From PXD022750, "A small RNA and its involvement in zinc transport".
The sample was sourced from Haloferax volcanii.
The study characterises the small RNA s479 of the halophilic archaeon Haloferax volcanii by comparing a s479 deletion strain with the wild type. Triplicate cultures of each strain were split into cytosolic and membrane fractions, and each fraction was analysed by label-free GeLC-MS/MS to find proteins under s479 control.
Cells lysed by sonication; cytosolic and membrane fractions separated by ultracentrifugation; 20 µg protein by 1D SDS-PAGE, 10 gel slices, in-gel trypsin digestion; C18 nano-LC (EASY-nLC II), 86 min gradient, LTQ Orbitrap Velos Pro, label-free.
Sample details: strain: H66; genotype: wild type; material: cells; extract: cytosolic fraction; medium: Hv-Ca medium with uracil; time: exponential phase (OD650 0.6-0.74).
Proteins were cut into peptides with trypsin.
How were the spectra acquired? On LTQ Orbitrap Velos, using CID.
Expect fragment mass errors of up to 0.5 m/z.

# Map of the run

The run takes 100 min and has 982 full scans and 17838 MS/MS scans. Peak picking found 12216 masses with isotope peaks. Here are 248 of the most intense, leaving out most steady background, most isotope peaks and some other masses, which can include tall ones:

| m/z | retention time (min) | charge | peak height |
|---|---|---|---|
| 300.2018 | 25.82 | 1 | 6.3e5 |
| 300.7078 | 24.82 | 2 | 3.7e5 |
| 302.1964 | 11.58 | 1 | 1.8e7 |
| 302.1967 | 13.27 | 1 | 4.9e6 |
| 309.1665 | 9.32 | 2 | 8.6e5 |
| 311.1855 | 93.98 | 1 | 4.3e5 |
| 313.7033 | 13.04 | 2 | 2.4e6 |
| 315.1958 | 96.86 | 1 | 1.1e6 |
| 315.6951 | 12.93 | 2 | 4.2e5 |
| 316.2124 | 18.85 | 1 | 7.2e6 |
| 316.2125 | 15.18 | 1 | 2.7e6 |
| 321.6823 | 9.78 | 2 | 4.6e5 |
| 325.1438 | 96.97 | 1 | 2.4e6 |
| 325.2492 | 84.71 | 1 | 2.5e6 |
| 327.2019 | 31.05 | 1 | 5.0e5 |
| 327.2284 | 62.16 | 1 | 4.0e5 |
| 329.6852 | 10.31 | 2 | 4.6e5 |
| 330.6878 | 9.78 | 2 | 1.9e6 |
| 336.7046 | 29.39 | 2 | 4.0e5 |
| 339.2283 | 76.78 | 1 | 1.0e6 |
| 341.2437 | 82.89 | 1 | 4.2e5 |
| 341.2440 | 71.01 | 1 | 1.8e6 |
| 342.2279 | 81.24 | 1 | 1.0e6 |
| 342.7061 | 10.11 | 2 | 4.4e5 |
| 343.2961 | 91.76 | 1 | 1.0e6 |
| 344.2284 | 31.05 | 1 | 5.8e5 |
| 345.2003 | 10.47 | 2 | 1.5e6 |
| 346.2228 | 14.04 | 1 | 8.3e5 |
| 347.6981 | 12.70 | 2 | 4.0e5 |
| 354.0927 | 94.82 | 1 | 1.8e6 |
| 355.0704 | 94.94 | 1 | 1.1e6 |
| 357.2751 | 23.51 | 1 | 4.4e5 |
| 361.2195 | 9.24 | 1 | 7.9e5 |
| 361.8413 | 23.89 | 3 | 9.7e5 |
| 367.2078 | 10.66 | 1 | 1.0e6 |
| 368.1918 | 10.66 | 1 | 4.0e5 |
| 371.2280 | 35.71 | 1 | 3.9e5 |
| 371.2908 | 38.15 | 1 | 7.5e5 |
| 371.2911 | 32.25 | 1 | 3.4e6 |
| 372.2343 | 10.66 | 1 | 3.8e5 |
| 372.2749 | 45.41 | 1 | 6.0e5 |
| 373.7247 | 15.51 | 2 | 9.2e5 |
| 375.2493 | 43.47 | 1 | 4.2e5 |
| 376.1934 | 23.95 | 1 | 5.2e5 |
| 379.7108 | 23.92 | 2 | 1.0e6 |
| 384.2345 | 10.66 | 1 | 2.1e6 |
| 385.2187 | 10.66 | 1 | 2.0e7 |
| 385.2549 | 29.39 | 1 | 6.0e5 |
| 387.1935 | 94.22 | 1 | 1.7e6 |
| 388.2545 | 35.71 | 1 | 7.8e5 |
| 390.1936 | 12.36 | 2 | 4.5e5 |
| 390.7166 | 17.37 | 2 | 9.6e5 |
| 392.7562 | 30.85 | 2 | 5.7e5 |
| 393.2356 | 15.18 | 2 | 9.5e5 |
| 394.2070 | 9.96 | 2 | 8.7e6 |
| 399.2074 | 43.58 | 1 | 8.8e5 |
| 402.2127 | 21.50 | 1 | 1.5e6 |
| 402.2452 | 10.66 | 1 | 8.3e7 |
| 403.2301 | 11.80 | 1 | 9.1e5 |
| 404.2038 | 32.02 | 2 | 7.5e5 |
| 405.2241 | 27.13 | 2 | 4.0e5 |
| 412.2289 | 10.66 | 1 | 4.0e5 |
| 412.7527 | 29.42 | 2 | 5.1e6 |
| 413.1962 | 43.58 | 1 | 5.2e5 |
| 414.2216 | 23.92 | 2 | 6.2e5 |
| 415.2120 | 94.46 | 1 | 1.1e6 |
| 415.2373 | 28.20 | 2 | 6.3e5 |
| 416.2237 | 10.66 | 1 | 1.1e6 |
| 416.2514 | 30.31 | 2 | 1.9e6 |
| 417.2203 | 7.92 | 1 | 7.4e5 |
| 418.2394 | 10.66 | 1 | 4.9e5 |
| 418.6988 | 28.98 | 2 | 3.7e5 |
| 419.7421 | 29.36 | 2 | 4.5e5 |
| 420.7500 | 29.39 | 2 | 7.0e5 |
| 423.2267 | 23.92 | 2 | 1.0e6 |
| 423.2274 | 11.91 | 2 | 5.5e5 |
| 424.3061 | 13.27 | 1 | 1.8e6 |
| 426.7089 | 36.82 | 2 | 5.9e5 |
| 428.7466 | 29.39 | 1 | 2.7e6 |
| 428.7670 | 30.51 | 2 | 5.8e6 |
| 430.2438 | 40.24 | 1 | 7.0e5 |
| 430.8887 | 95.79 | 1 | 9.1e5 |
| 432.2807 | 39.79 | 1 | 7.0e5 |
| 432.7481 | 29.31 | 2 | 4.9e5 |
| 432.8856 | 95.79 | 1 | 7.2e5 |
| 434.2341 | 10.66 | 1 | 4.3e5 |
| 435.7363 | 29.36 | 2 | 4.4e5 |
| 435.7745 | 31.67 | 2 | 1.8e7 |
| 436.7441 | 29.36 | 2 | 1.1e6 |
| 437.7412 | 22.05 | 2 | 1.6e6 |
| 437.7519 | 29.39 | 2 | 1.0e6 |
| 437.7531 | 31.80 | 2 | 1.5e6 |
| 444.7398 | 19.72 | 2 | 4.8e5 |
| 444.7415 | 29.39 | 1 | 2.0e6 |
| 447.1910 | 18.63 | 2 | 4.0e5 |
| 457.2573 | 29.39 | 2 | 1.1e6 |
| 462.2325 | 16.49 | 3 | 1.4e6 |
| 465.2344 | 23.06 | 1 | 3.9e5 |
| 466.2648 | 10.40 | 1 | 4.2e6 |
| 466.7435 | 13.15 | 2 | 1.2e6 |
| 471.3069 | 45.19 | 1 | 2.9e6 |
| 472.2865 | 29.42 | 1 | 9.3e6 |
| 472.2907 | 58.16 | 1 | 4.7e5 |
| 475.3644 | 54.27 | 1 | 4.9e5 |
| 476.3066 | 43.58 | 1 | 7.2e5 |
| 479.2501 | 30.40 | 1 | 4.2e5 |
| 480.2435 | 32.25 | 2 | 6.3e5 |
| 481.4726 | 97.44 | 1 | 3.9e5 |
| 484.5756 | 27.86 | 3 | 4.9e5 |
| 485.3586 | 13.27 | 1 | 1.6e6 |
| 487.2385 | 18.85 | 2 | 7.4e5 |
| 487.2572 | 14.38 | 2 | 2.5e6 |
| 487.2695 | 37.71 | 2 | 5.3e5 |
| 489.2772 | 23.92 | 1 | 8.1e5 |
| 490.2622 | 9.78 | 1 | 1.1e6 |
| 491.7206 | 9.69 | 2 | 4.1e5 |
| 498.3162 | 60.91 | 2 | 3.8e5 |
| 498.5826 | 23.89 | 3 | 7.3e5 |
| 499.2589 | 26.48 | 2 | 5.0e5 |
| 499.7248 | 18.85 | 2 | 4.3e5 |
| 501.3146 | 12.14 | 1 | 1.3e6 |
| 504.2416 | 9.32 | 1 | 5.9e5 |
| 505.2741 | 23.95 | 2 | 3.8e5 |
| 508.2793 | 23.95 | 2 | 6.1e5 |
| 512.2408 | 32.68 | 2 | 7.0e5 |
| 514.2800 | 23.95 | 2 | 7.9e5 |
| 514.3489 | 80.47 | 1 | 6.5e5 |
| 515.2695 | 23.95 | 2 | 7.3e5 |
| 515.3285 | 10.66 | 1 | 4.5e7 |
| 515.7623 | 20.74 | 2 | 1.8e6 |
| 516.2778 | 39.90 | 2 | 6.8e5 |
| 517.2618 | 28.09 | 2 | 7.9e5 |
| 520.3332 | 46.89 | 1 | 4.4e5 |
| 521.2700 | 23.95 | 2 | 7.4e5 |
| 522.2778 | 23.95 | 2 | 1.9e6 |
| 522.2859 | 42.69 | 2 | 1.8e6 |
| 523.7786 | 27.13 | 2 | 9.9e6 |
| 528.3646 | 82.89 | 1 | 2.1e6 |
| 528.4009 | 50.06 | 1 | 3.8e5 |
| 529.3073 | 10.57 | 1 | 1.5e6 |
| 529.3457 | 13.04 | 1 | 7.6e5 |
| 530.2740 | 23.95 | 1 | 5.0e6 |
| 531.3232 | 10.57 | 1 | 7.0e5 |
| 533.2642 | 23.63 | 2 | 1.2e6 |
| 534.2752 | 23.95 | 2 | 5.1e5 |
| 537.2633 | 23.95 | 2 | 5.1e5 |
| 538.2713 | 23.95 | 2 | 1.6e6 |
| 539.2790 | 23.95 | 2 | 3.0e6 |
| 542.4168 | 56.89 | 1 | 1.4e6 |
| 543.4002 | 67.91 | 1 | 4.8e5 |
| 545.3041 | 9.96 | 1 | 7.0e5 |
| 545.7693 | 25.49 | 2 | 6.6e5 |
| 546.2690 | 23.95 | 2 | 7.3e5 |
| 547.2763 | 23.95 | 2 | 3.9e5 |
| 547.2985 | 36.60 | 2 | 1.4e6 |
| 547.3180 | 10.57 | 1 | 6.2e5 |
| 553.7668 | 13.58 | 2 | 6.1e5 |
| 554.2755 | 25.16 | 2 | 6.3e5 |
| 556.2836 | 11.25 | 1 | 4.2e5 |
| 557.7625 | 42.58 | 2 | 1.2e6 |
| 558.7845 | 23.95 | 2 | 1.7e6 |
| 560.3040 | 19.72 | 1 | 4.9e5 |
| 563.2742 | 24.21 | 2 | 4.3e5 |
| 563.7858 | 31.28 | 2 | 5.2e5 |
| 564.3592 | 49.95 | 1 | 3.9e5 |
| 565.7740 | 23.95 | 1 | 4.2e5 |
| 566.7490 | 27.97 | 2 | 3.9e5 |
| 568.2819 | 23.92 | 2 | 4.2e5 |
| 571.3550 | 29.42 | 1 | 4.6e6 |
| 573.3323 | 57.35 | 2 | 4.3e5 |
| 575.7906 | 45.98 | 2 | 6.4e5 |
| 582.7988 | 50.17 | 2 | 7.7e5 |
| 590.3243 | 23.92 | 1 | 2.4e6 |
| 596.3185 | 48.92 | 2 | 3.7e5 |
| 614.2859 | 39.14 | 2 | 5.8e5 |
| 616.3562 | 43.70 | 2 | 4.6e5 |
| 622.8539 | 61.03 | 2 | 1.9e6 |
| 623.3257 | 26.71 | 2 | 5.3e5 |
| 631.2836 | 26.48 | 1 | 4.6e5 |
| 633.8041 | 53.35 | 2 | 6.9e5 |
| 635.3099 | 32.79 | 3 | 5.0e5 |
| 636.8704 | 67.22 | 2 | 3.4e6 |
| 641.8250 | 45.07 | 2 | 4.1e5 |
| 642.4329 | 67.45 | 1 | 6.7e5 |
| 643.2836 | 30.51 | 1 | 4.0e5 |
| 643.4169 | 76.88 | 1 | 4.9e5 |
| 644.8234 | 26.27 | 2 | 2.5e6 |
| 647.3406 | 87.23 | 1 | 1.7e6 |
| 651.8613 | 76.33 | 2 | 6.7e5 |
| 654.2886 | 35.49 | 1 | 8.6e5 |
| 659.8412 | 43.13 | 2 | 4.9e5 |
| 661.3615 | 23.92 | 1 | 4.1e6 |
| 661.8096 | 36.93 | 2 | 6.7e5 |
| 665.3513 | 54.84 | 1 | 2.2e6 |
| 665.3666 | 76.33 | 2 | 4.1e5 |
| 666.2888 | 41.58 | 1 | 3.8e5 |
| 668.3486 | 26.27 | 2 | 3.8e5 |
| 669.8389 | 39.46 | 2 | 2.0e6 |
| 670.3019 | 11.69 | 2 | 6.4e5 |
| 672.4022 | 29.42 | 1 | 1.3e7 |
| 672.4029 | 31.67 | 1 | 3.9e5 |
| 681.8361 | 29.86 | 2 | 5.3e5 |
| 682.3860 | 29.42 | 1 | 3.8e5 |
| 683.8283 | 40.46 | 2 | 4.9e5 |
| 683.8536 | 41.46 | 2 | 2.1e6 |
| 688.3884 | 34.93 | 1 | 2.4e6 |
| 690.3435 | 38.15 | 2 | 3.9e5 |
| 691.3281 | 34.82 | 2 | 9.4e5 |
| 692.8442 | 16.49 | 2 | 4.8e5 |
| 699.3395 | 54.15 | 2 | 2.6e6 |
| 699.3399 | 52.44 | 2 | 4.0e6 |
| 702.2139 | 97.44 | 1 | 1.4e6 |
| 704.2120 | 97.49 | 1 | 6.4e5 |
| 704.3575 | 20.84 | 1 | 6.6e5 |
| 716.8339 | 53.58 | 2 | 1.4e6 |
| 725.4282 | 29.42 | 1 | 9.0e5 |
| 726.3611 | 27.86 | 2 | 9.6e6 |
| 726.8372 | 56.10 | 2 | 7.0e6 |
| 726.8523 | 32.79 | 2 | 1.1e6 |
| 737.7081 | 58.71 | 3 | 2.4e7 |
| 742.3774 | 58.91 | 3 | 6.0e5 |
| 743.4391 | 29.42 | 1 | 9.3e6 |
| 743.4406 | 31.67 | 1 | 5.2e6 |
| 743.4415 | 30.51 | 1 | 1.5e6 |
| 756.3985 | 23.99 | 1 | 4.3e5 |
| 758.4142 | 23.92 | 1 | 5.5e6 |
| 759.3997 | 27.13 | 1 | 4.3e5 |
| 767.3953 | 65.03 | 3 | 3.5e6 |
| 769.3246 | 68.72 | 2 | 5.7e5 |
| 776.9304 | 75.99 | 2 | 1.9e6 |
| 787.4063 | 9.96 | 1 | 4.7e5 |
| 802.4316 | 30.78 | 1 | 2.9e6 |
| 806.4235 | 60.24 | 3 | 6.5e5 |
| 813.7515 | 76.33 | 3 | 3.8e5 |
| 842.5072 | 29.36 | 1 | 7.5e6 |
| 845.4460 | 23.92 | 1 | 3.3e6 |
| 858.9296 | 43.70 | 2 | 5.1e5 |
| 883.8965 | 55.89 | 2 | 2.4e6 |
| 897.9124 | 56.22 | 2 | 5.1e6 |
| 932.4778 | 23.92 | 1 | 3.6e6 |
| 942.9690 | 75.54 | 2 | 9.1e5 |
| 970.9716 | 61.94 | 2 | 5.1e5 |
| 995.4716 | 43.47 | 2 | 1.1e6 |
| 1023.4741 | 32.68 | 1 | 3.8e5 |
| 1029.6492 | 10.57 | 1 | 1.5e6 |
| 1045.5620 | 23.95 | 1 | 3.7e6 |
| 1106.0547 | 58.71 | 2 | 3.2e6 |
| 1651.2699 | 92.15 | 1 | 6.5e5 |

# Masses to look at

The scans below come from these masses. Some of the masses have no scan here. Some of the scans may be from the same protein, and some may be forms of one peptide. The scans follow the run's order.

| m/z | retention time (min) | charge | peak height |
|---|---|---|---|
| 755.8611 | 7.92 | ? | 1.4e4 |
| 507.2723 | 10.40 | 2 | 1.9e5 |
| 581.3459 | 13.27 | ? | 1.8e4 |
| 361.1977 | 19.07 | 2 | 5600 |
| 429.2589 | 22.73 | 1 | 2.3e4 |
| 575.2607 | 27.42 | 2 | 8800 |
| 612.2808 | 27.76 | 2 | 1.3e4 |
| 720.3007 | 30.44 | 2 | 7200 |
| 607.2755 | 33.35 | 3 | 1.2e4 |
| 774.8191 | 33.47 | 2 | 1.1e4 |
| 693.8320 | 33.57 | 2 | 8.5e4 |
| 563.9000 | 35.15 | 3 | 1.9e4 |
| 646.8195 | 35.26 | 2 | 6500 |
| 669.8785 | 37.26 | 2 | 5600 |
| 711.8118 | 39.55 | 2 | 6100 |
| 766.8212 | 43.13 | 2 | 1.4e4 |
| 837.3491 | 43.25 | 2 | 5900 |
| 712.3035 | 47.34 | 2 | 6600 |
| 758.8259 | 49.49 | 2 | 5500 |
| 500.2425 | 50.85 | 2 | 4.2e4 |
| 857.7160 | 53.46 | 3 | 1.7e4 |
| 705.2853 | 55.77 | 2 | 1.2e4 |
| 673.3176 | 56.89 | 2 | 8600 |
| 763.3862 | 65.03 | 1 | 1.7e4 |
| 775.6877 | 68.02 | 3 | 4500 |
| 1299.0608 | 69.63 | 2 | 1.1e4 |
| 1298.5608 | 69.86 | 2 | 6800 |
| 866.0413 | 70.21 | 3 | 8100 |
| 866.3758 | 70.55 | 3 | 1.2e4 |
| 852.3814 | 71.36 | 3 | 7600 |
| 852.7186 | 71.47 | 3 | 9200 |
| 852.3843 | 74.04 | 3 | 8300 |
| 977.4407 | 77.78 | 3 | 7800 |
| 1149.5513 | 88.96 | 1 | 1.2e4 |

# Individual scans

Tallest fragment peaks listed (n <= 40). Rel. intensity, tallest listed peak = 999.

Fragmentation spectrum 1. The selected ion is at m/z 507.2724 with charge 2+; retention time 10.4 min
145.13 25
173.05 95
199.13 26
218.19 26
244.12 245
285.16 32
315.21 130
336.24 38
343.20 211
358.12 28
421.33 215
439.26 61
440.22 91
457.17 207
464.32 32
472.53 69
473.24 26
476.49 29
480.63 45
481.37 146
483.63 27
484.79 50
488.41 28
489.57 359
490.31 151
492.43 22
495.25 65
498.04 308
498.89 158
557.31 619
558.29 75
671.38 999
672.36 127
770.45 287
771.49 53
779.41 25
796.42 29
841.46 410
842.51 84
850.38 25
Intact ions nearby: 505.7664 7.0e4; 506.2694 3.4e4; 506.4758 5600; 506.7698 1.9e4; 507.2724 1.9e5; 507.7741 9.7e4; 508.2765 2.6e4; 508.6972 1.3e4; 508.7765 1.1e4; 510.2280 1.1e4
Ions assigned: 218.19 is y2 +AK, 557.31 is y5 +PNQ, 671.38 is y6 +N, 336.24 is y6(2+), 770.45 is y7 +V, 841.46 is y8 +A, 421.33 is y8(2+), 173.05 is b2 +TA, 244.12 is b3 +A, 343.20 is b4 +V, 457.17 is b5 +N, 796.42 is b8 +PNQ, 439.26 is b5-H2O, 440.22 is b5-NH3, 779.41 is b8-NH3, 850.38 is b9-NH3, 145.13 is a2, 315.21 is a4, 498.04 is parent-H2O(2+), 558.29 is y5 13C, 672.36 is y6 13C, 771.49 is y7 13C, 842.51 is y8 13C
Candidates, best first:
1) TAAVNPNQAK [99%]

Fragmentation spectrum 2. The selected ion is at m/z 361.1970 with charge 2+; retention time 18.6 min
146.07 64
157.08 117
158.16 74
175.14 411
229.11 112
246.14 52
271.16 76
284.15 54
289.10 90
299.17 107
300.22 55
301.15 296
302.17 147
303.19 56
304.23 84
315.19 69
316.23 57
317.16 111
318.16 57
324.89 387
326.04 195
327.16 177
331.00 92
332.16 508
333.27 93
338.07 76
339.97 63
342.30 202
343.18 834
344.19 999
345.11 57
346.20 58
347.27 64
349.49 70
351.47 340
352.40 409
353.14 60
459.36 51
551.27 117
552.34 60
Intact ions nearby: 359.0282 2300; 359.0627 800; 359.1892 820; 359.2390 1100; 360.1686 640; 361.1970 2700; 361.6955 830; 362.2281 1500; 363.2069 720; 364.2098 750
Ions assigned: -
Candidates, best first: unassigned

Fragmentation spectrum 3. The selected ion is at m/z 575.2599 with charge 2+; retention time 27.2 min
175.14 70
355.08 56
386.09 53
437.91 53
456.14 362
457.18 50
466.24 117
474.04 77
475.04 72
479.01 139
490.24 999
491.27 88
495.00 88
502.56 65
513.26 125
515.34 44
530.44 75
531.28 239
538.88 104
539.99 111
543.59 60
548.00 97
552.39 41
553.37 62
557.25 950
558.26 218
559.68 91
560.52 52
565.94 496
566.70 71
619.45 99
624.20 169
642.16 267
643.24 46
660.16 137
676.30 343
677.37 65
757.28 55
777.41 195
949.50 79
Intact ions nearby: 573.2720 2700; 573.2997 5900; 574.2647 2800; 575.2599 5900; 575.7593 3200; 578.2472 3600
Ions assigned: 175.14 is y1 +R, 490.24 is y4 +PAF, 619.45 is y5 +E, 676.30 is y6 +G, 777.41 is y7 +T, 949.50 is y9 +GD, 474.04 is b5, 531.28 is b6 +G, 660.16 is b7 +E, 757.28 is b8 +P, 466.24 is y9-H2O(2+), 355.08 is b4-H2O, 456.14 is b5-H2O, 513.26 is b6-H2O, 642.16 is b7-H2O, 565.94 is parent-H2O(2+), 457.18 is b5-H2O 13C, 491.27 is y4 13C, 643.24 is b7-H2O 13C, 677.37 is y6 13C
Candidates, best first:
1) EAGDTGEPAFR [99%]

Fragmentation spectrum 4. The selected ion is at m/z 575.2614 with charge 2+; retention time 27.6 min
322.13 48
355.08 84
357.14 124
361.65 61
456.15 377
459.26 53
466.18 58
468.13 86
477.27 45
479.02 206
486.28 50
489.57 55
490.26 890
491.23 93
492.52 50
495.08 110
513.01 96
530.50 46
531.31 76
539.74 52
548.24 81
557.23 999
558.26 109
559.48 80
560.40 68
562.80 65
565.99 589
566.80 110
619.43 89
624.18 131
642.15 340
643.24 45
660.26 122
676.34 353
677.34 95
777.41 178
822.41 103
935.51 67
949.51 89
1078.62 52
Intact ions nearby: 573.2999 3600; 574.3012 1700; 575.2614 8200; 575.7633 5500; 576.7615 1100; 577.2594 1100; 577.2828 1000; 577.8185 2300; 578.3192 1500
The same precursor as scan 3 and at about the same time. Recurring here: scan 3's b6, b7, y4, y5, y6, y7 and y9.
Ions assigned: 322.13 is y2 +FR, 490.26 is y4 +PA, 619.43 is y5 +E, 676.34 is y6 +G, 777.41 is y7 +T, 949.51 is y9 +GD, 531.31 is b6, 660.26 is b7 +E, 355.08 is b4-H2O, 456.15 is b5-H2O, 565.99 is parent-H2O(2+), 491.23 is y4 13C, 677.34 is y6 13C
Candidates, best first:
1) EAGDTGEPAFR [99%]

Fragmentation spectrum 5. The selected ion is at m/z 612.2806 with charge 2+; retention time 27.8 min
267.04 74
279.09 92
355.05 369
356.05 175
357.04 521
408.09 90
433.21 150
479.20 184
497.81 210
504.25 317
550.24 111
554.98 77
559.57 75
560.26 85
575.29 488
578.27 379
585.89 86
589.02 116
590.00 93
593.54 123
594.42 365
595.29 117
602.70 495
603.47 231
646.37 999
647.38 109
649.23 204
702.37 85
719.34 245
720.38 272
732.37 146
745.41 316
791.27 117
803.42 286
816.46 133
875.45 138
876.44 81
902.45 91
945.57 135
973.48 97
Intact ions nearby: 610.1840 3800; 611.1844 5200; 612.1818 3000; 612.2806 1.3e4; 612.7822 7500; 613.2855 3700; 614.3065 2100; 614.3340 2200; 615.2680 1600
Ions assigned: 433.21 is y3 +EER, 504.25 is y4 +A, 575.29 is y5 +A, 646.37 is y6 +A, 745.41 is y7 +V, 816.46 is y8 +A, 945.57 is y9 +E, 279.09 is b2 +YD, 408.09 is b3 +E, 479.20 is b4 +A, 578.27 is b5 +V, 649.23 is b6 +A, 720.38 is b7 +A, 791.27 is b8 +A, 560.26 is b5-H2O, 702.37 is b7-H2O, 902.45 is b9-H2O, 550.24 is a5, 647.38 is y6 13C
Candidates, best first:
1) YDEAVAAAEER [99%]

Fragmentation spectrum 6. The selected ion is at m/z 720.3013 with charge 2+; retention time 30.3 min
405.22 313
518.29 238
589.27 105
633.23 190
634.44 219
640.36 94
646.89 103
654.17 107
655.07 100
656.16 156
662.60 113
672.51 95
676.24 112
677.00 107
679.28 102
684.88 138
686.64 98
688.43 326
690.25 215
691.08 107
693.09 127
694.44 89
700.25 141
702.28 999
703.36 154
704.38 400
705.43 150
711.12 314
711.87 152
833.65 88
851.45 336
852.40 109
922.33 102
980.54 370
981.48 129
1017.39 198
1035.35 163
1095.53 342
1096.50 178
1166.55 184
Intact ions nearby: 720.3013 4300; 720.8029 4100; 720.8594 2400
Ions assigned: 405.22 is y3 +TER, 518.29 is y4 +I, 633.23 is y5 +D, 704.38 is y6 +A, 851.45 is y7 +M(ox), 980.54 is y8 +E, 1095.53 is y9 +D, 1166.55 is y10 +A, 634.44 is y11(2+) +T, 589.27 is b6, 922.33 is b9 +M(ox)AD, 1035.35 is b10 +I, 1017.39 is b10-H2O, 711.12 is parent-H2O(2+), 705.43 is y6 13C, 852.40 is y7 13C, 981.48 is y8 13C, 1096.50 is y9 13C
Candidates, best first:
1) N(deam)GTADEM(ox)ADITER [98%]

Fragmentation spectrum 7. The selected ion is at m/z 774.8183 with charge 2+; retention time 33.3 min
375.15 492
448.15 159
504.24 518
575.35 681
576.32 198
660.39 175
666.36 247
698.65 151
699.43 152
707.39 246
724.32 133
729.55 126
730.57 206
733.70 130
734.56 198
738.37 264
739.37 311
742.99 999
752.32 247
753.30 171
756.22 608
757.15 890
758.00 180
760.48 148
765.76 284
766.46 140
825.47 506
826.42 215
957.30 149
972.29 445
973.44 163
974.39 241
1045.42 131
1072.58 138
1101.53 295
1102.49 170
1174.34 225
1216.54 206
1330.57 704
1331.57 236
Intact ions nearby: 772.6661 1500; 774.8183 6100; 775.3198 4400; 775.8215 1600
Ions assigned: 375.15 is y3 +SLR, 504.24 is y4 +E, 575.35 is y5 +A, 738.37 is y6 +Y, 825.47 is y7 +S, 972.29 is y8 +M(ox), 1101.53 is y9 +E, 1216.54 is y10 +D, 1330.57 is y11 +N, 739.37 is y12(2+) +M(ox), 448.15 is b4, 724.32 is b6 +EM(ox), 974.39 is b8 +SY, 1045.42 is b9 +A, 1174.34 is b10 +E, 957.30 is b8-NH3, 765.76 is parent-H2O(2+), 576.32 is y5 13C, 826.42 is y7 13C, 973.44 is y8 13C, 1102.49 is y9 13C, 1331.57 is y11 13C
Candidates, best first:
1) AM(ox)NDEM(ox)SYAESLR [99%]

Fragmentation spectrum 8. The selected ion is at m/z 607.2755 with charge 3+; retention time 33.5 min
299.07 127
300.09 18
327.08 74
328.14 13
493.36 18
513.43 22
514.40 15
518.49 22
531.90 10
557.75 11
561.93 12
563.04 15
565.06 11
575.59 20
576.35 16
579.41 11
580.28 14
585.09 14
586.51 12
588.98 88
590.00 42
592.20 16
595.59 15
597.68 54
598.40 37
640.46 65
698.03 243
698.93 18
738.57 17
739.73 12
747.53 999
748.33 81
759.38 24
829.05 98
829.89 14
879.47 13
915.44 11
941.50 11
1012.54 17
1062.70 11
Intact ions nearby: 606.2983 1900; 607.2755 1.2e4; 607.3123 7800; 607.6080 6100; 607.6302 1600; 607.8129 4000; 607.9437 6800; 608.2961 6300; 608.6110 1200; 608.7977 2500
Ions assigned: 518.49 is y8(2+), 640.46 is y10(2+) +ED, 698.03 is y11(2+) +D, 747.53 is y12(2+) +V, 829.05 is y13(2+) +Y, 327.08 is b2 +YY, 299.07 is a2
Candidates, best first:
1) YYVDEDRPSYQQEK [99%]

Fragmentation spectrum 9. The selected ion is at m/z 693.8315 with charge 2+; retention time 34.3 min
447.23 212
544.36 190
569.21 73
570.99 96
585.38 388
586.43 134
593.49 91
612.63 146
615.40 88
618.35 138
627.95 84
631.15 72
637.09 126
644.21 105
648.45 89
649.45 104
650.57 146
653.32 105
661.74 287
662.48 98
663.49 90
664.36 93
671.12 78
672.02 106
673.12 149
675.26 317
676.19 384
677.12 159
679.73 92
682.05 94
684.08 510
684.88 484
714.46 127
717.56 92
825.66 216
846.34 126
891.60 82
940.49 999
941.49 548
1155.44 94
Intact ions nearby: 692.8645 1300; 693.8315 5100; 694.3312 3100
Ions assigned: 585.38 is y5, 714.46 is y6 +E, 940.49 is y8 +PE, 447.23 is b4, 544.36 is b5 or y9(2+), 586.43 is y5 13C, 941.49 is y8 13C
Candidates, best first:
1) IGEM(ox)PEEPLAER [90%]

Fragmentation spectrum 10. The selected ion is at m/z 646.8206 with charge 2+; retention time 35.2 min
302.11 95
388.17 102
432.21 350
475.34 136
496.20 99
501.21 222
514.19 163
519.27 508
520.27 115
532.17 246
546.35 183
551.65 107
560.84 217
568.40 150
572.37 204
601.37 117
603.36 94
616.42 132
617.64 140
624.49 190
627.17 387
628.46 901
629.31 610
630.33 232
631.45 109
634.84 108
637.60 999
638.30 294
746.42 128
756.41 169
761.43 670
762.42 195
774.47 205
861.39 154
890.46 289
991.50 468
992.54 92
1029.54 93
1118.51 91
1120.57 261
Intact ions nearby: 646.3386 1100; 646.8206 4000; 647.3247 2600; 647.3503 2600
Ions assigned: 432.21 is y4, 519.27 is y5 +S, 761.43 is y7 +LE, 890.46 is y8 +E, 991.50 is y9 +T, 496.20 is y9(2+), 1120.57 is y10 +E, 560.84 is y10(2+), 302.11 is b3 +TAE, 532.17 is b5 +TE, 774.47 is b7 +LE, 861.39 is b8 +S, 1118.51 is b11 +SVA, 501.21 is y5-H2O, 514.19 is b5-H2O, 756.41 is b7-H2O, 1029.54 is b10-H2O, 637.60 is parent-H2O(2+), 520.27 is y5 13C, 762.42 is y7 13C, 992.54 is y9 13C
Candidates, best first:
1) TAETELESSVAR [99%]

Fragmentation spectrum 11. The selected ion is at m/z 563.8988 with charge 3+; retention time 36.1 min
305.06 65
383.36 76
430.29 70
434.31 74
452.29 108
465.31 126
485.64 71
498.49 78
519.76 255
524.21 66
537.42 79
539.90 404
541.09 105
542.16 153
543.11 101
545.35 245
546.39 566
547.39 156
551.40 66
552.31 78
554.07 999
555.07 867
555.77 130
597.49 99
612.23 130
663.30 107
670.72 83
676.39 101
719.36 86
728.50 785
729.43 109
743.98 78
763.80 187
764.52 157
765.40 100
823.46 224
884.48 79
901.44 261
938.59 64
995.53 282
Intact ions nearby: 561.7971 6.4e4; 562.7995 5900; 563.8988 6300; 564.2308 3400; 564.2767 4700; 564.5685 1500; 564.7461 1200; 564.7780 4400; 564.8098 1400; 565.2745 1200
Ions assigned: 383.36 is y7(2+), 539.90 is y10(2+) +PSE, 597.49 is y11(2+) +D, 728.50 is y13(2+) +DM(ox), 612.23 is b5, 743.98 is b13(2+), 719.36 is y13-H2O(2+), 670.72 is y12(2+) or b12(2+)
Candidates, best first:
1) YADM(ox)DPSEGGYHFGK [99%]

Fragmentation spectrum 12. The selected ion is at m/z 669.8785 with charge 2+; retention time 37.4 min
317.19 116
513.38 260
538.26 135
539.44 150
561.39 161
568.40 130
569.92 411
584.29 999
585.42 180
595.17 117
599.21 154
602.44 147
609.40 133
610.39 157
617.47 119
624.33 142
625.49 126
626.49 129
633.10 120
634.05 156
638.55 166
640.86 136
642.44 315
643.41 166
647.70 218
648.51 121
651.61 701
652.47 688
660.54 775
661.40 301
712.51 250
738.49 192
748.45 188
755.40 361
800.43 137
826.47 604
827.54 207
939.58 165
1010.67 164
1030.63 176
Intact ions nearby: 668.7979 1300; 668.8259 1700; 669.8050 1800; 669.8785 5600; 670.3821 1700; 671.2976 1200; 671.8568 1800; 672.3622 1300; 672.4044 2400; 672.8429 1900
Ions assigned: 317.19 is y3 +AAR, 584.29 is y6 +PGL, 712.51 is y7 +Q, 826.47 is y8 +N, 939.58 is y9 +L, 1010.67 is y10 +A, 569.92 is y11(2+) +Q, 626.49 is y12(2+) +L, 513.38 is b5, 755.40 is b7 +NQ, 609.40 is b6-H2O, 610.39 is b6-NH3, 738.49 is b7-NH3, 660.54 is parent-H2O(2+), 585.42 is y6 13C, 827.54 is y8 13C
Candidates, best first:
1) SLQALNQPGLAAR [99%]

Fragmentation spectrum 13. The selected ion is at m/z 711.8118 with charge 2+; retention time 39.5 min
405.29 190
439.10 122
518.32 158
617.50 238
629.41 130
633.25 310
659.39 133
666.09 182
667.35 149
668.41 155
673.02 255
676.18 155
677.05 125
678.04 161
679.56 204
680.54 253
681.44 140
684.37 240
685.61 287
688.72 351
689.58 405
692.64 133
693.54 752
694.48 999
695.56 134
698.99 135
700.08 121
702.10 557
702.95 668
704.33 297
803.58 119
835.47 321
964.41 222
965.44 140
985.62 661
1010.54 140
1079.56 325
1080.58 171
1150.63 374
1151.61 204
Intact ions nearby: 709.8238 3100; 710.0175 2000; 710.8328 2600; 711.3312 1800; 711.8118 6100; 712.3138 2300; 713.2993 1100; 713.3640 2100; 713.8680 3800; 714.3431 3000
Against scan 6, this peptide measures about 16.98 Da lighter. Recurring here: scan 6's y3, y4, y5 and y6.
Ions assigned: 405.29 is y3 +TER, 518.32 is y4 +I, 633.25 is y5 +D, 704.33 is y6 +A, 835.47 is y7 +M, 964.41 is y8 +E, 1079.56 is y9 +D, 1150.63 is y10 +A, 702.95 is parent-H2O(2+), 965.44 is y8 13C, 1080.58 is y9 13C, 1151.61 is y10 13C
Candidates, best first:
1) NGTADEMADITER [99%]

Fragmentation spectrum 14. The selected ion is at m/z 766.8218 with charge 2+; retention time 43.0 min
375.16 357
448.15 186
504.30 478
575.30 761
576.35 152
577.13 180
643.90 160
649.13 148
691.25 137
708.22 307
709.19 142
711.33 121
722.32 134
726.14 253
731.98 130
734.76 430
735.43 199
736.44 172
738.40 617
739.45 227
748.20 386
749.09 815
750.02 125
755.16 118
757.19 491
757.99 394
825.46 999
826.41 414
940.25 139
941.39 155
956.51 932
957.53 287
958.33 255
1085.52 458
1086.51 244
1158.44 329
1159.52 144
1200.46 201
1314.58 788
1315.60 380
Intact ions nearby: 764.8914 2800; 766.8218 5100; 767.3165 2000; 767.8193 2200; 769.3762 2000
Relative to scan 7, this peptide measures about 15.99 Da lighter. The peaks in common include that scan's b4, y3, y4, y5, y6 and y7. Shifted by that mass: that scan's b6 to 708.22, b10 to 1158.44, y8 to 956.51, y9 to 1085.52, y10 to 1200.46.
Ions assigned: 375.16 is y3 +SLR, 504.30 is y4 +E, 575.30 is y5 +A, 738.40 is y6 +Y, 825.46 is y7 +S, 956.51 is y8 +M, 1085.52 is y9 +E, 1200.46 is y10 +D, 1314.58 is y11 +N, 448.15 is b4, 577.13 is b5 +E, 708.22 is b6 +M, 1158.44 is b10, 722.32 is y12-H2O(2+), 691.25 is b6-NH3, 940.25 is b8-H2O, 941.39 is b8-NH3, 576.35 is y5 13C, 709.19 is b6 13C, 739.45 is y6 13C, 826.41 is y7 13C, 957.53 is y8 13C, 1086.51 is y9 13C, 1159.52 is b10 13C, 1315.60 is y11 13C
Candidates, best first:
1) AM(ox)NDEMSYAESLR [99%]

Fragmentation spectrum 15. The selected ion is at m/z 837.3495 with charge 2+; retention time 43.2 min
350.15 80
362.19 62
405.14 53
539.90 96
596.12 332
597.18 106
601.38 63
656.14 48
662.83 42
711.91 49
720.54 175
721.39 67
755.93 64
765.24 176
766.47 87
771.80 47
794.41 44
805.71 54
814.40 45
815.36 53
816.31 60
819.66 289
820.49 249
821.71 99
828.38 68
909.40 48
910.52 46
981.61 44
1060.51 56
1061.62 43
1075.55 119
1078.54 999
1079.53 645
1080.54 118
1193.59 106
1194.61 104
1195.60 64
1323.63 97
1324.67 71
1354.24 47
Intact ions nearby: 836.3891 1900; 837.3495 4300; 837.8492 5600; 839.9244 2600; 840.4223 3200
Against scan 11, this peptide measures about 15.99 Da lighter. The peaks in common include that scan's y10(2+). Shifted by that mass, divided by the ion's charge: scan 11's b5 to 596.12, y13(2+) to 720.54.
Ions assigned: 765.24 is y7, 981.61 is y9 +SE, 1078.54 is y10 +P, 539.90 is y10(2+), 1193.59 is y11 +D, 720.54 is y13(2+) +DM, 755.93 is y14(2+) +A, 350.15 is b3 +YAD, 596.12 is b5 +MD, 909.40 is b8 +PSE, 1323.63 is b12, 1060.51 is y10-H2O, 828.38 is parent-H2O(2+), 597.18 is b5 13C, 1079.53 is y10 13C
Candidates, best first:
1) YADMDPSEGGYHFGK [99%]

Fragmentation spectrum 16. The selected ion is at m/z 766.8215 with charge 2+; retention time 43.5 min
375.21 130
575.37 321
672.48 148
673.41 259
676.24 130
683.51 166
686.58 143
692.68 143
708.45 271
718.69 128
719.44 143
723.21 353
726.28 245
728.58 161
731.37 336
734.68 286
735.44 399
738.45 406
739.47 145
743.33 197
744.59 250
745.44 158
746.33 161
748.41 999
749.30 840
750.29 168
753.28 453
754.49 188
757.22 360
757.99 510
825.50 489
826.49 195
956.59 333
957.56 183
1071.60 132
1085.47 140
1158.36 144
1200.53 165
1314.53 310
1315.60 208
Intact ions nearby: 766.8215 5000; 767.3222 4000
The same precursor as scan 14 and at about the same time. The peaks in common include scan 14's y3, y5, y6, y7, y8, y9, y10 and y11.
Ions assigned: 375.21 is y3 +SLR, 575.37 is y5 +AE, 738.45 is y6 +Y, 825.50 is y7 +S, 956.59 is y8 +M, 1085.47 is y9 +E, 1200.53 is y10 +D, 1314.53 is y11 +N, 731.37 is y12(2+) +M(ox), 708.45 is b6, 1158.36 is b10, 757.99 is parent-H2O(2+), 739.47 is y6 13C, 826.49 is y7 13C, 957.56 is y8 13C, 1315.60 is y11 13C
Candidates, best first:
1) AM(ox)NDEMSYAESLR [99%]

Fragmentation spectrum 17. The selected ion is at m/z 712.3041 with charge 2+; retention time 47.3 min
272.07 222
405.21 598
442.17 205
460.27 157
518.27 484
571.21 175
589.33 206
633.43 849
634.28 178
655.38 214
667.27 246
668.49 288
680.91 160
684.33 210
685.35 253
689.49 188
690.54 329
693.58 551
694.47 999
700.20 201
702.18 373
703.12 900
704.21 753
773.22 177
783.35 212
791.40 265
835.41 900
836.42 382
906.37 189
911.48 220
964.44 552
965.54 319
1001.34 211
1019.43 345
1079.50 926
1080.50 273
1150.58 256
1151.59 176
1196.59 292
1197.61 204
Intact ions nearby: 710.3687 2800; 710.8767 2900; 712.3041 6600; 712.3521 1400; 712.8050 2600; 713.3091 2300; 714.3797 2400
Against scan 13, this peptide measures about 0.98 Da heavier. The peaks in common include that scan's y3, y4, y5, y7, y8, y9 and y10.
Ions assigned: 405.21 is y3 +TER, 518.27 is y4 +I, 633.43 is y5 +D, 835.41 is y7 +MA, 964.44 is y8 +E, 1079.50 is y9 +D, 1150.58 is y10 +A, 460.27 is b5, 589.33 is b6 +E, 791.40 is b8 +MA, 906.37 is b9 +D, 1019.43 is b10 +I, 442.17 is b5-H2O, 571.21 is b6-H2O, 773.22 is b8-H2O, 1001.34 is b10-H2O, 703.12 is parent-H2O(2+), 634.28 is y5 13C, 836.42 is y7 13C, 965.54 is y8 13C, 1080.50 is y9 13C, 1151.59 is y10 13C
Candidates, best first:
1) N(deam)GTADEMADITER [95%]

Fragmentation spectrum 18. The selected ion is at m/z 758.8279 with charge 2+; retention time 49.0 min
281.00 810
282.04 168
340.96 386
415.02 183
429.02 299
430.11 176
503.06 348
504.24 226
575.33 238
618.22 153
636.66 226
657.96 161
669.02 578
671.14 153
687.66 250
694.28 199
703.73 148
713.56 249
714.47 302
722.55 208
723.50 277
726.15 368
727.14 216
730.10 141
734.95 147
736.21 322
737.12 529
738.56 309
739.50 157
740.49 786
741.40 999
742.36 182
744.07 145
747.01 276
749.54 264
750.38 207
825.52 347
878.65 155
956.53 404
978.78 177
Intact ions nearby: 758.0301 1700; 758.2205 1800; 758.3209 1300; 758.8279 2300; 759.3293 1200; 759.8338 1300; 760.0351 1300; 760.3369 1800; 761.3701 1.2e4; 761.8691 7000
Compared with scan 16, the neutral mass is about 15.99 Da lighter. Recurring here: that scan's y5, y6, y7 and y8. Moved by the same mass, divided by the ion's charge: scan 16's y12(2+) to 723.50.
Ions assigned: 575.33 is y5, 738.56 is y6 +Y, 825.52 is y7 +S, 956.53 is y8 +M, 657.96 is y11(2+) +NDE, 723.50 is y12(2+) +M, 415.02 is b4-NH3, 739.50 is y6 13C
Candidates, best first:
1) AMNDEMSYAESLR [90%]

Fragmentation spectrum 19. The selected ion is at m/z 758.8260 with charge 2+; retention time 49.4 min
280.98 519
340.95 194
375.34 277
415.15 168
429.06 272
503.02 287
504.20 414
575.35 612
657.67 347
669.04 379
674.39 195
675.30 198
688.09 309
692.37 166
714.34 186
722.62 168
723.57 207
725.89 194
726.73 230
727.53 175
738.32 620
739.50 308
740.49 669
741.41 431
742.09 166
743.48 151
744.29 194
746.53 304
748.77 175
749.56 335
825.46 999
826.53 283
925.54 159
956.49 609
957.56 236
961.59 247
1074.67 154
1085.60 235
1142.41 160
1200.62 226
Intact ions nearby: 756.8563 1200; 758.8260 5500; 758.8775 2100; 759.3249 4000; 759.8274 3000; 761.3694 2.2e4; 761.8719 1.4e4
The same precursor as scan 18 and at about the same time. Recurring here: that scan's y5, y6, y7, y8, y11(2+) and y12(2+).
Ions assigned: 375.34 is y3 +SLR, 504.20 is y4 +E, 575.35 is y5 +A, 738.32 is y6 +Y, 825.46 is y7 +S, 956.49 is y8 +M, 1085.60 is y9 +E, 1200.62 is y10 +D, 657.67 is y11(2+) +N, 723.57 is y12(2+) +M, 692.37 is b6, 1142.41 is b10, 714.34 is y12-H2O(2+), 415.15 is b4-NH3, 674.39 is b6-H2O, 675.30 is b6-NH3, 749.56 is parent-H2O(2+), 739.50 is y6 13C, 826.53 is y7 13C, 957.56 is y8 13C
Candidates, best first:
1) AMNDEMSYAESLR [99%]

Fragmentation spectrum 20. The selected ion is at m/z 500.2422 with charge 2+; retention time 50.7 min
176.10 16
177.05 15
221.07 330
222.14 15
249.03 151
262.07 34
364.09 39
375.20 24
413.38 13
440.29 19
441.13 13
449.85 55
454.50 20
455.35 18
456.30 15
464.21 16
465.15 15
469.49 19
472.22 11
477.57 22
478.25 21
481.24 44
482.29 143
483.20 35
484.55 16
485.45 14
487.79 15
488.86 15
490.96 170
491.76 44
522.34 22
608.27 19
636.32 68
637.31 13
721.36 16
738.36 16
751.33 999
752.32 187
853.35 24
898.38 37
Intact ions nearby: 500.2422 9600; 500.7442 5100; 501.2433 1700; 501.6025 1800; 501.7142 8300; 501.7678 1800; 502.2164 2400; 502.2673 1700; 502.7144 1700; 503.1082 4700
Ions assigned: 262.07 is y2 +DK, 375.20 is y3 +L, 522.34 is y4 +F, 636.32 is y5 +N, 751.33 is y6 +D, 898.38 is y7 +F, 449.85 is y7(2+), 249.03 is b2 +TF, 364.09 is b3 +D, 478.25 is b4 +N, 738.36 is b6 +FL, 853.35 is b7 +D, 221.07 is a2, 490.96 is parent-H2O(2+), 637.31 is y5 13C, 752.32 is y6 13C
Candidates, best first:
1) TFDNFLDK [99%]

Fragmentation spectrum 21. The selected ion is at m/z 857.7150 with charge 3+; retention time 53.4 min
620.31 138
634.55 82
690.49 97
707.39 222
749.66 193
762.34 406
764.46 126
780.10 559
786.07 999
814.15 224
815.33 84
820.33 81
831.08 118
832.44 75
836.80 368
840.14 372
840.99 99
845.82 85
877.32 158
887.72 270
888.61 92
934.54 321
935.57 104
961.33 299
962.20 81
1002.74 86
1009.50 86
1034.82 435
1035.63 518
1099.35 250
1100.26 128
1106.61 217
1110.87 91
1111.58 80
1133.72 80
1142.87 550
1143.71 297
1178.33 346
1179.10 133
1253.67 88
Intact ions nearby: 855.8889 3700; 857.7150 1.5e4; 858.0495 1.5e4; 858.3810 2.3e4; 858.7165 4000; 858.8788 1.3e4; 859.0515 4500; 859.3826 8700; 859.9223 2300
Ions assigned: 832.44 is y8, 634.55 is y12(2+), 749.66 is y14(2+) +TE, 814.15 is y15(2+) +E, 887.72 is y16(2+) +F, 961.33 is y17(2+) +M(ox), 1034.82 is y18(2+) +M(ox), 1099.35 is y19(2+) +E, 1142.87 is y20(2+) +S, 762.34 is y20(3+), 1178.33 is y21(2+) +A, 786.07 is y21(3+)
Candidates, best first:
1) SEASEM(ox)M(ox)FETENALHEGTVLTGR [99%]

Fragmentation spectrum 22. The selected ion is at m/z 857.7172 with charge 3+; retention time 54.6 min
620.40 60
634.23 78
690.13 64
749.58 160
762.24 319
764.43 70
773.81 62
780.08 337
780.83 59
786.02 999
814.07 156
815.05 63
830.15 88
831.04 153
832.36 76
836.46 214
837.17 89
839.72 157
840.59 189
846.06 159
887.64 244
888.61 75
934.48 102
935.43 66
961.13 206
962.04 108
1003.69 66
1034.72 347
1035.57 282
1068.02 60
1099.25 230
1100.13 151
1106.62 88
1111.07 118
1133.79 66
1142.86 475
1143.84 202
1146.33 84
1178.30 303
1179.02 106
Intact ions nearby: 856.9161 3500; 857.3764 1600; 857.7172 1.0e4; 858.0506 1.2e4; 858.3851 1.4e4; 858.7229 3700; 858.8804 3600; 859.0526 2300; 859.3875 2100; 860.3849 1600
Same precursor as scan 21. The peaks in common include that scan's y16(2+), y17(2+), y18(2+), y19(2+), y20(2+), y20(3+), y21(2+) and y21(3+).
Ions assigned: 832.36 is y8, 749.58 is y14(2+), 814.07 is y15(2+) +E, 887.64 is y16(2+) +F, 961.13 is y17(2+) +M(ox), 1034.72 is y18(2+) +M(ox), 1099.25 is y19(2+) +E, 1142.86 is y20(2+) +S, 762.24 is y20(3+), 1178.30 is y21(2+) +A, 786.02 is y21(3+), 1111.07 is b20-H2O(2+)
Candidates, best first:
1) SEASEM(ox)M(ox)FETENALHEGTVLTGR [99%]

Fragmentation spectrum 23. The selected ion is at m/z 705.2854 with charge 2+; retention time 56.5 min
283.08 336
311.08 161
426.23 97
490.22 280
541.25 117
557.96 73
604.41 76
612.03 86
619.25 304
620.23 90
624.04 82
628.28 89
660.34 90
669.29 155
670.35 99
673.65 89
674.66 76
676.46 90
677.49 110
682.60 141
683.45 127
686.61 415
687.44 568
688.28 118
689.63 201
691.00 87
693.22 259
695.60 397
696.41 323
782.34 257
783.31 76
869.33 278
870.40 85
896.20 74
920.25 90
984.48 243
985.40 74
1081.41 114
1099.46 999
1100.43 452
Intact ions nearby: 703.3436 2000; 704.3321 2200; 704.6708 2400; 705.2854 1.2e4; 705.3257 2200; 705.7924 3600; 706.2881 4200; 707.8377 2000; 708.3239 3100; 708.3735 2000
Ions assigned: 490.22 is y3 +WER, 619.25 is y4 +E, 782.34 is y5 +Y, 869.33 is y6 +S, 984.48 is y7 +D, 1099.46 is y8 +D, 624.04 is y9(2+) +F, 311.08 is b2 +YF, 426.23 is b3 +D, 541.25 is b4 +D, 628.28 is b5 +S, 920.25 is b7 +YE, 1081.41 is y8-H2O, 283.08 is a2, 620.23 is y4 13C, 783.31 is y5 13C, 870.40 is y6 13C, 985.40 is y7 13C, 1100.43 is y8 13C
Candidates, best first:
1) YFDDSYEWER [99%]

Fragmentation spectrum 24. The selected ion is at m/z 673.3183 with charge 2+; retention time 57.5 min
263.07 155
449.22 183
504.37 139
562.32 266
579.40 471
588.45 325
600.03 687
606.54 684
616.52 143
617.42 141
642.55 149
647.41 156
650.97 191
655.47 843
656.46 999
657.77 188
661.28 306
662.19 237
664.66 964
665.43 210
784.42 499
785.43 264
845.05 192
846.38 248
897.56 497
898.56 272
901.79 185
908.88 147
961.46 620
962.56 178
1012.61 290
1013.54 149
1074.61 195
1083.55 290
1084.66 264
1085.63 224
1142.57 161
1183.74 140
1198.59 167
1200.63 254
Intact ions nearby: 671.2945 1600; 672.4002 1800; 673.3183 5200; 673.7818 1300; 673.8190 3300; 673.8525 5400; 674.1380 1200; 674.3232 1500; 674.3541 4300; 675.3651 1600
Ions assigned: 263.07 is y2 +DE, 449.22 is y4 +DA, 562.32 is y5 +L, 784.42 is b7, 897.56 is b8 +L, 1012.61 is b9 +D, 1083.55 is b10 +A, 1198.59 is b11 +D, 600.03 is b11(2+), 664.66 is parent-H2O(2+), 785.43 is b7 13C, 898.56 is b8 13C, 1013.54 is b9 13C
Candidates, best first:
1) LFESHGILDADE [99%]

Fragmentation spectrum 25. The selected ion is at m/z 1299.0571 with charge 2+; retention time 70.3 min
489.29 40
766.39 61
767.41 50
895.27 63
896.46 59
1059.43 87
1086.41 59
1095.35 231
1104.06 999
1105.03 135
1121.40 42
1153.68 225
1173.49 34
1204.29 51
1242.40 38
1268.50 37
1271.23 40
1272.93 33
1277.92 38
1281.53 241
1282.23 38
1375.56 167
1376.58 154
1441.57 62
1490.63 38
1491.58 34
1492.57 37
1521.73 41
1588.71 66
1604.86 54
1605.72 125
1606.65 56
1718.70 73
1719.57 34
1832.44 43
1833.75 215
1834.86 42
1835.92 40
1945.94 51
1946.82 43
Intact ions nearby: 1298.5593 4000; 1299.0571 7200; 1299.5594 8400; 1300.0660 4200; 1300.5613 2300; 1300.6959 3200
Ions assigned: 767.41 is y6, 896.46 is y7 +E, 1059.43 is y8 +Y, 1376.58 is y11 +SDD, 1605.72 is y13 +ND, 1718.70 is y14 +I, 1833.75 is y15 +D, 1104.06 is y18(2+) +PYI, 1153.68 is y19(2+) +V, 1588.71 is y13-NH3, 1521.73 is b13-NH3, 1095.35 is y18-H2O(2+) or y18-NH3(2+), 1606.65 is y13 13C, 1719.57 is y14 13C, 1834.86 is y15 13C
Candidates, best first:
1) QYVPYIDINDSDDYEFDN(deam)TNR [45%]
2) QYVPYIDINDSDDYEFDNTN(deam)R [40%]
3) QYVPYIDIN(deam)DSDDYEFDNTNR [10%]
The peaks do not settle the modification site.

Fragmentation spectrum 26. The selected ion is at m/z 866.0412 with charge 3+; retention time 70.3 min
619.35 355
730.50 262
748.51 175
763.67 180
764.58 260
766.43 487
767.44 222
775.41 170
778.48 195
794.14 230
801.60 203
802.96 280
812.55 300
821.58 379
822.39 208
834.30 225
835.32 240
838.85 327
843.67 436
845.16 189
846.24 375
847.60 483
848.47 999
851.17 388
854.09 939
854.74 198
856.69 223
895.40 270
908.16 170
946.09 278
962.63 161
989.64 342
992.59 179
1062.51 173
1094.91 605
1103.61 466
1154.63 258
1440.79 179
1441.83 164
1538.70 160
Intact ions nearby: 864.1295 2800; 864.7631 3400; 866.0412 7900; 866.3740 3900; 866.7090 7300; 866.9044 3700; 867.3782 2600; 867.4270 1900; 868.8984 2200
Ions assigned: 619.35 is y5, 766.43 is y6 +F, 895.40 is y7 +E, 802.96 is y13(2+), 1103.61 is y18(2+), 764.58 is b6, 992.59 is b8 +DI, 1538.70 is b13, 989.64 is b16(2+) +YEF, 1154.63 is b19(2+) +DNT, 748.51 is y6-H2O, 908.16 is y15-H2O(2+), 767.44 is y6 13C
Candidates, best first:
1) QYVPYIDINDSDDYEFDNTNR [90%]

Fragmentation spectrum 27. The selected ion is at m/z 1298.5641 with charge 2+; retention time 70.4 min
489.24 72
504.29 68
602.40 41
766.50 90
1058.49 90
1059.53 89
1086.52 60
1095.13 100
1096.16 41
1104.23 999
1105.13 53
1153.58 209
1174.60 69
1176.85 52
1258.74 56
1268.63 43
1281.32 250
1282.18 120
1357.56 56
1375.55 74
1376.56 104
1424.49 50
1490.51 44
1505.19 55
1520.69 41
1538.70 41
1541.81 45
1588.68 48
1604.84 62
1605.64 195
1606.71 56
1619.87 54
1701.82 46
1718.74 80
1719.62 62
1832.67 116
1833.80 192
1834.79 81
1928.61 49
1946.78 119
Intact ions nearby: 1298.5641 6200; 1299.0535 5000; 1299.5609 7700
Ions assigned: 504.29 is y4, 766.50 is y6 +FD, 1058.49 is y8 +YE, 1375.55 is y11 +SDD, 1490.51 is y12 +D, 1604.84 is y13 +N, 1832.67 is y15 +DI, 1538.70 is b13, 1701.82 is b14 +Y, 602.40 is y5-NH3, 1357.56 is y11-H2O, 1520.69 is b13-H2O
Candidates, best first:
1) QYVPYIDINDSDDYEFDNTNR [90%]

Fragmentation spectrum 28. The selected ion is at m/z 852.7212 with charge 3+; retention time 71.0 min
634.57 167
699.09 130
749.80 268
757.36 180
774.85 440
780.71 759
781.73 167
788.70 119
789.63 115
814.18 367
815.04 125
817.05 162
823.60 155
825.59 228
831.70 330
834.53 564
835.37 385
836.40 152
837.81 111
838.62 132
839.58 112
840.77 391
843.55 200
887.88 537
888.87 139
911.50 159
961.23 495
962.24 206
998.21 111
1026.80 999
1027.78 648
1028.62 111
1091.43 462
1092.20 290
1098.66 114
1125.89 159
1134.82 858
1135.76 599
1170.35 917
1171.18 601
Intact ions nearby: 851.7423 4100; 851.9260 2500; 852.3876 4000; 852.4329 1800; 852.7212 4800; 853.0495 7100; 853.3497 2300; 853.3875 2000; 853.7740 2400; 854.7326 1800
Ions assigned: 634.57 is y12(2+), 699.09 is y13(2+) +E, 749.80 is y14(2+) +T, 814.18 is y15(2+) +E, 887.88 is y16(2+) +F, 961.23 is y17(2+) +M(ox), 1026.80 is y18(2+) +M, 1091.43 is y19(2+) +E, 1134.82 is y20(2+) +S, 1170.35 is y21(2+) +A, 780.71 is y21(3+), 823.60 is y22(3+) +E
Candidates, best first:
1) SEASEMM(ox)FETENALHEGTVLTGR selected as M+1 [55%]
2) SEASEM(ox)MFETENALHEGTVLTGR selected as M+1 [15%]
3) SEASEM(ox)MFETEN(deam)ALHEGTVLTGR [15%]

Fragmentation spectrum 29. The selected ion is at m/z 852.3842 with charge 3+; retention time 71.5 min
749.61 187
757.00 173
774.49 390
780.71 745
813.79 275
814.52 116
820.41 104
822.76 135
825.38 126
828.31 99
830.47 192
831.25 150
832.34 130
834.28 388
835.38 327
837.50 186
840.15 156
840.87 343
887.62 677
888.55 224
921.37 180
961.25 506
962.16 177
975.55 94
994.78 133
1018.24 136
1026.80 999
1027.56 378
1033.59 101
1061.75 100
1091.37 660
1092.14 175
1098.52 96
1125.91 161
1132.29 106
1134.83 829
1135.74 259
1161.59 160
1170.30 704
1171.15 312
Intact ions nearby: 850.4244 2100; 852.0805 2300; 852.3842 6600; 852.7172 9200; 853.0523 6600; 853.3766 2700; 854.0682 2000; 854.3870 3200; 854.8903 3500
Against scan 21, the neutral mass is about 15.99 Da lighter. Shared peaks include that scan's y14(2+), y15(2+), y16(2+) and y17(2+). Shifted by that mass, divided by the ion's charge: that scan's y18(2+) to 1026.80, y19(2+) to 1091.37, y20(2+) to 1134.83, y21(2+) to 1170.30, y21(3+) to 780.71.
Ions assigned: 749.61 is y14(2+), 813.79 is y15(2+) +E, 887.62 is y16(2+) +F, 961.25 is y17(2+) +M(ox), 1026.80 is y18(2+) +M, 1091.37 is y19(2+) +E, 1134.83 is y20(2+) +S, 1170.30 is y21(2+) +A, 780.71 is y21(3+)
Candidates, best first:
1) SEASEMM(ox)FETENALHEGTVLTGR [70%]
2) SEASEM(ox)MFETENALHEGTVLTGR [20%]
The peaks do not settle the modification site.

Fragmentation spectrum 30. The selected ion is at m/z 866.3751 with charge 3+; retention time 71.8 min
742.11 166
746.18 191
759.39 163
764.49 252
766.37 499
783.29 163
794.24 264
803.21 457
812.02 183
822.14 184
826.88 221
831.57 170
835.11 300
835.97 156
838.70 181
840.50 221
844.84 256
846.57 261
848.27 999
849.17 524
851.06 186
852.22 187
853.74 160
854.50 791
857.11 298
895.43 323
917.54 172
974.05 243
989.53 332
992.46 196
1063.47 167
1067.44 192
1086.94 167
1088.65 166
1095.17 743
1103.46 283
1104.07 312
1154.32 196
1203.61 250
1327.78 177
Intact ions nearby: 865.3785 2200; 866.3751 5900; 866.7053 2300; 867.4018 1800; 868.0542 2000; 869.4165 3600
Ions assigned: 766.37 is y6, 895.43 is y7 +E, 803.21 is y13(2+), 1103.46 is y18(2+), 764.49 is b6, 992.46 is b8 +DI, 989.53 is b16(2+), 1088.65 is b9-H2O
Candidates, best first:
1) QYVPYIDINDSDDYEFDNTNR selected as M+1 [65%]

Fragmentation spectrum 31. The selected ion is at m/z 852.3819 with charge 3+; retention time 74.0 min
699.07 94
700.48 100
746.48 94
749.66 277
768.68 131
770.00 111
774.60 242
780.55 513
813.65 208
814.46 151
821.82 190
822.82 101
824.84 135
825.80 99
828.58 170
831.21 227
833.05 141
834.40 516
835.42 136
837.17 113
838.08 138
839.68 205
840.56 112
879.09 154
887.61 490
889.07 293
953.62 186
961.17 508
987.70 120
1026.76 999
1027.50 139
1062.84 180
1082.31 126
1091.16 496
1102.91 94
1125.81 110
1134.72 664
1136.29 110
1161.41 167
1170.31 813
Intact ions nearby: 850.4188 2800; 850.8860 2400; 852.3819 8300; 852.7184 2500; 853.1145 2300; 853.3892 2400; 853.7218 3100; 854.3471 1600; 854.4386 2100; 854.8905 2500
Against scan 21, this peptide measures about 16.00 Da lighter. Shared peaks include scan 21's y14(2+), y16(2+) and y17(2+). Moved by the same mass, divided by the ion's charge: scan 21's y18(2+) to 1026.76, y19(2+) to 1091.16, y20(2+) to 1134.72, y21(2+) to 1170.31, y21(3+) to 780.55.
Ions assigned: 699.07 is y13(2+), 749.66 is y14(2+) +T, 887.61 is y16(2+) +FE, 961.17 is y17(2+) +M(ox), 1026.76 is y18(2+) +M, 1091.16 is y19(2+) +E, 1134.72 is y20(2+) +S, 1170.31 is y21(2+) +A, 780.55 is y21(3+)
Candidates, best first:
1) SEASEMM(ox)FETENALHEGTVLTGR [75%]
2) SEASEM(ox)MFETENALHEGTVLTGR [15%]
The peaks do not settle the modification site.

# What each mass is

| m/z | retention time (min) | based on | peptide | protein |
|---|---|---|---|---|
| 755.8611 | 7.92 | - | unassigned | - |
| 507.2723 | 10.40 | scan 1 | TAAVNPNQAK | 2-ketoglutarate ferredoxin oxidoreductase subunit beta (A0A6C0UZH6) |
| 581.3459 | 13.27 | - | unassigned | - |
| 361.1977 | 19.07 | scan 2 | unassigned | - |
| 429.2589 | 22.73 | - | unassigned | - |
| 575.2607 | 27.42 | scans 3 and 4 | EAGDTGEPAFR | Lipoate--protein ligase family protein (A0A8T5D511) |
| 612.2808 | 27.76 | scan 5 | YDEAVAAAEER | Lipoate--protein ligase family protein (A0A8T5D511) |
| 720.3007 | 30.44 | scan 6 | N(deam)GTADEM(ox)ADITER | serB |
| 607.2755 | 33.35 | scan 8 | YYVDEDRPSYQQEK | 2-ketoglutarate ferredoxin oxidoreductase subunit beta (A0A6C0UZH6) |
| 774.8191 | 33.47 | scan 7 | AM(ox)NDEM(ox)SYAESLR | serB |
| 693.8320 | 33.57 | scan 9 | IGEM(ox)PEEPLAER | 2-ketoglutarate ferredoxin oxidoreductase subunit beta (A0A6C0UZH6) |
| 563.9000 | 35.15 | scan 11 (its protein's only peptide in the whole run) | YADM(ox)DPSEGGYHFGK | DUF7973 domain-containing protein (A0A8T5CB36) (rests on one peptide) |
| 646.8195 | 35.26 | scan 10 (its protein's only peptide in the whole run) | TAETELESSVAR | eif2a (rests on one peptide) |
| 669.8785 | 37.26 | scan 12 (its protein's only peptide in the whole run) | SLQALNQPGLAAR | agl15 (rests on one peptide) |
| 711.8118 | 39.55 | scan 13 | NGTADEMADITER | serB |
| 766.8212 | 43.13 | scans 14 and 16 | AM(ox)NDEMSYAESLR | serB |
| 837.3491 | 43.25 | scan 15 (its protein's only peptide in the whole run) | YADMDPSEGGYHFGK | DUF7973 domain-containing protein (A0A8T5CB36) (rests on one peptide) |
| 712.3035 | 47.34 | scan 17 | N(deam)GTADEMADITER | serB |
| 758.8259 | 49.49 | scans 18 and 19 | AMNDEMSYAESLR | serB |
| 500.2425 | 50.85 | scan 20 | TFDNFLDK | 2-ketoglutarate ferredoxin oxidoreductase subunit beta (A0A6C0UZH6) |
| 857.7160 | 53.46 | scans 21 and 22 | SEASEM(ox)M(ox)FETENALHEGTVLTGR | 2-ketoglutarate ferredoxin oxidoreductase subunit beta (A0A6C0UZH6) |
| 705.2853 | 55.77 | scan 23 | YFDDSYEWER | 2-ketoglutarate ferredoxin oxidoreductase subunit beta (A0A6C0UZH6) |
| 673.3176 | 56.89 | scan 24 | LFESHGILDADE | serB |
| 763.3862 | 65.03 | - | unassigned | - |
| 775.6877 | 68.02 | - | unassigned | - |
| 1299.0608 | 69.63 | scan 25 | QYVPYIDINDSDDYEFDN(deam)TNR (site uncertain) | 2-ketoglutarate ferredoxin oxidoreductase subunit beta (A0A6C0UZH6) |
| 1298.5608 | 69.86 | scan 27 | QYVPYIDINDSDDYEFDNTNR | 2-ketoglutarate ferredoxin oxidoreductase subunit beta (A0A6C0UZH6) |
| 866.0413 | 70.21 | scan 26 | QYVPYIDINDSDDYEFDNTNR | 2-ketoglutarate ferredoxin oxidoreductase subunit beta (A0A6C0UZH6) |
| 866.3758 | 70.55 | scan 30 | QYVPYIDINDSDDYEFDNTNR selected as M+1 (uncertain) | 2-ketoglutarate ferredoxin oxidoreductase subunit beta (A0A6C0UZH6), if the peptide is right |
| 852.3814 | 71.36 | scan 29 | SEASEMM(ox)FETENALHEGTVLTGR (site uncertain) | 2-ketoglutarate ferredoxin oxidoreductase subunit beta (A0A6C0UZH6) |
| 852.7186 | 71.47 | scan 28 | SEASEMM(ox)FETENALHEGTVLTGR selected as M+1 (modification uncertain) | 2-ketoglutarate ferredoxin oxidoreductase subunit beta (A0A6C0UZH6) |
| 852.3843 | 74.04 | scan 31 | SEASEMM(ox)FETENALHEGTVLTGR (site uncertain) | 2-ketoglutarate ferredoxin oxidoreductase subunit beta (A0A6C0UZH6) |
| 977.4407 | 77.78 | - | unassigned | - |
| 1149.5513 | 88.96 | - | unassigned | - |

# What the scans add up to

- Scans 1, 8, 9, 20, 21, 22, 23, 25, 26, 27, 28, 29 and 31: 7 peptides of 2-ketoglutarate ferredoxin oxidoreductase subunit beta (G3A49_09720, A0A6C0UZH6). These scans cover residues 182-191, 221-278 and 281-310 of its 312 residues. Scan 30 may belong here too.
- Scans 3, 4 and 5: 2 peptides of Lipoate--protein ligase family protein (JK351_17420, A0A8T5D511). These scans cover residues 24-34 and 54-64 of its 228 residues.
- Scans 6, 7, 13, 14, 16, 17, 18, 19 and 24: 3 peptides of phosphoserine phosphatase (serB, D4GY31). These scans cover residues 25-50 and 204-215 of its 215 residues.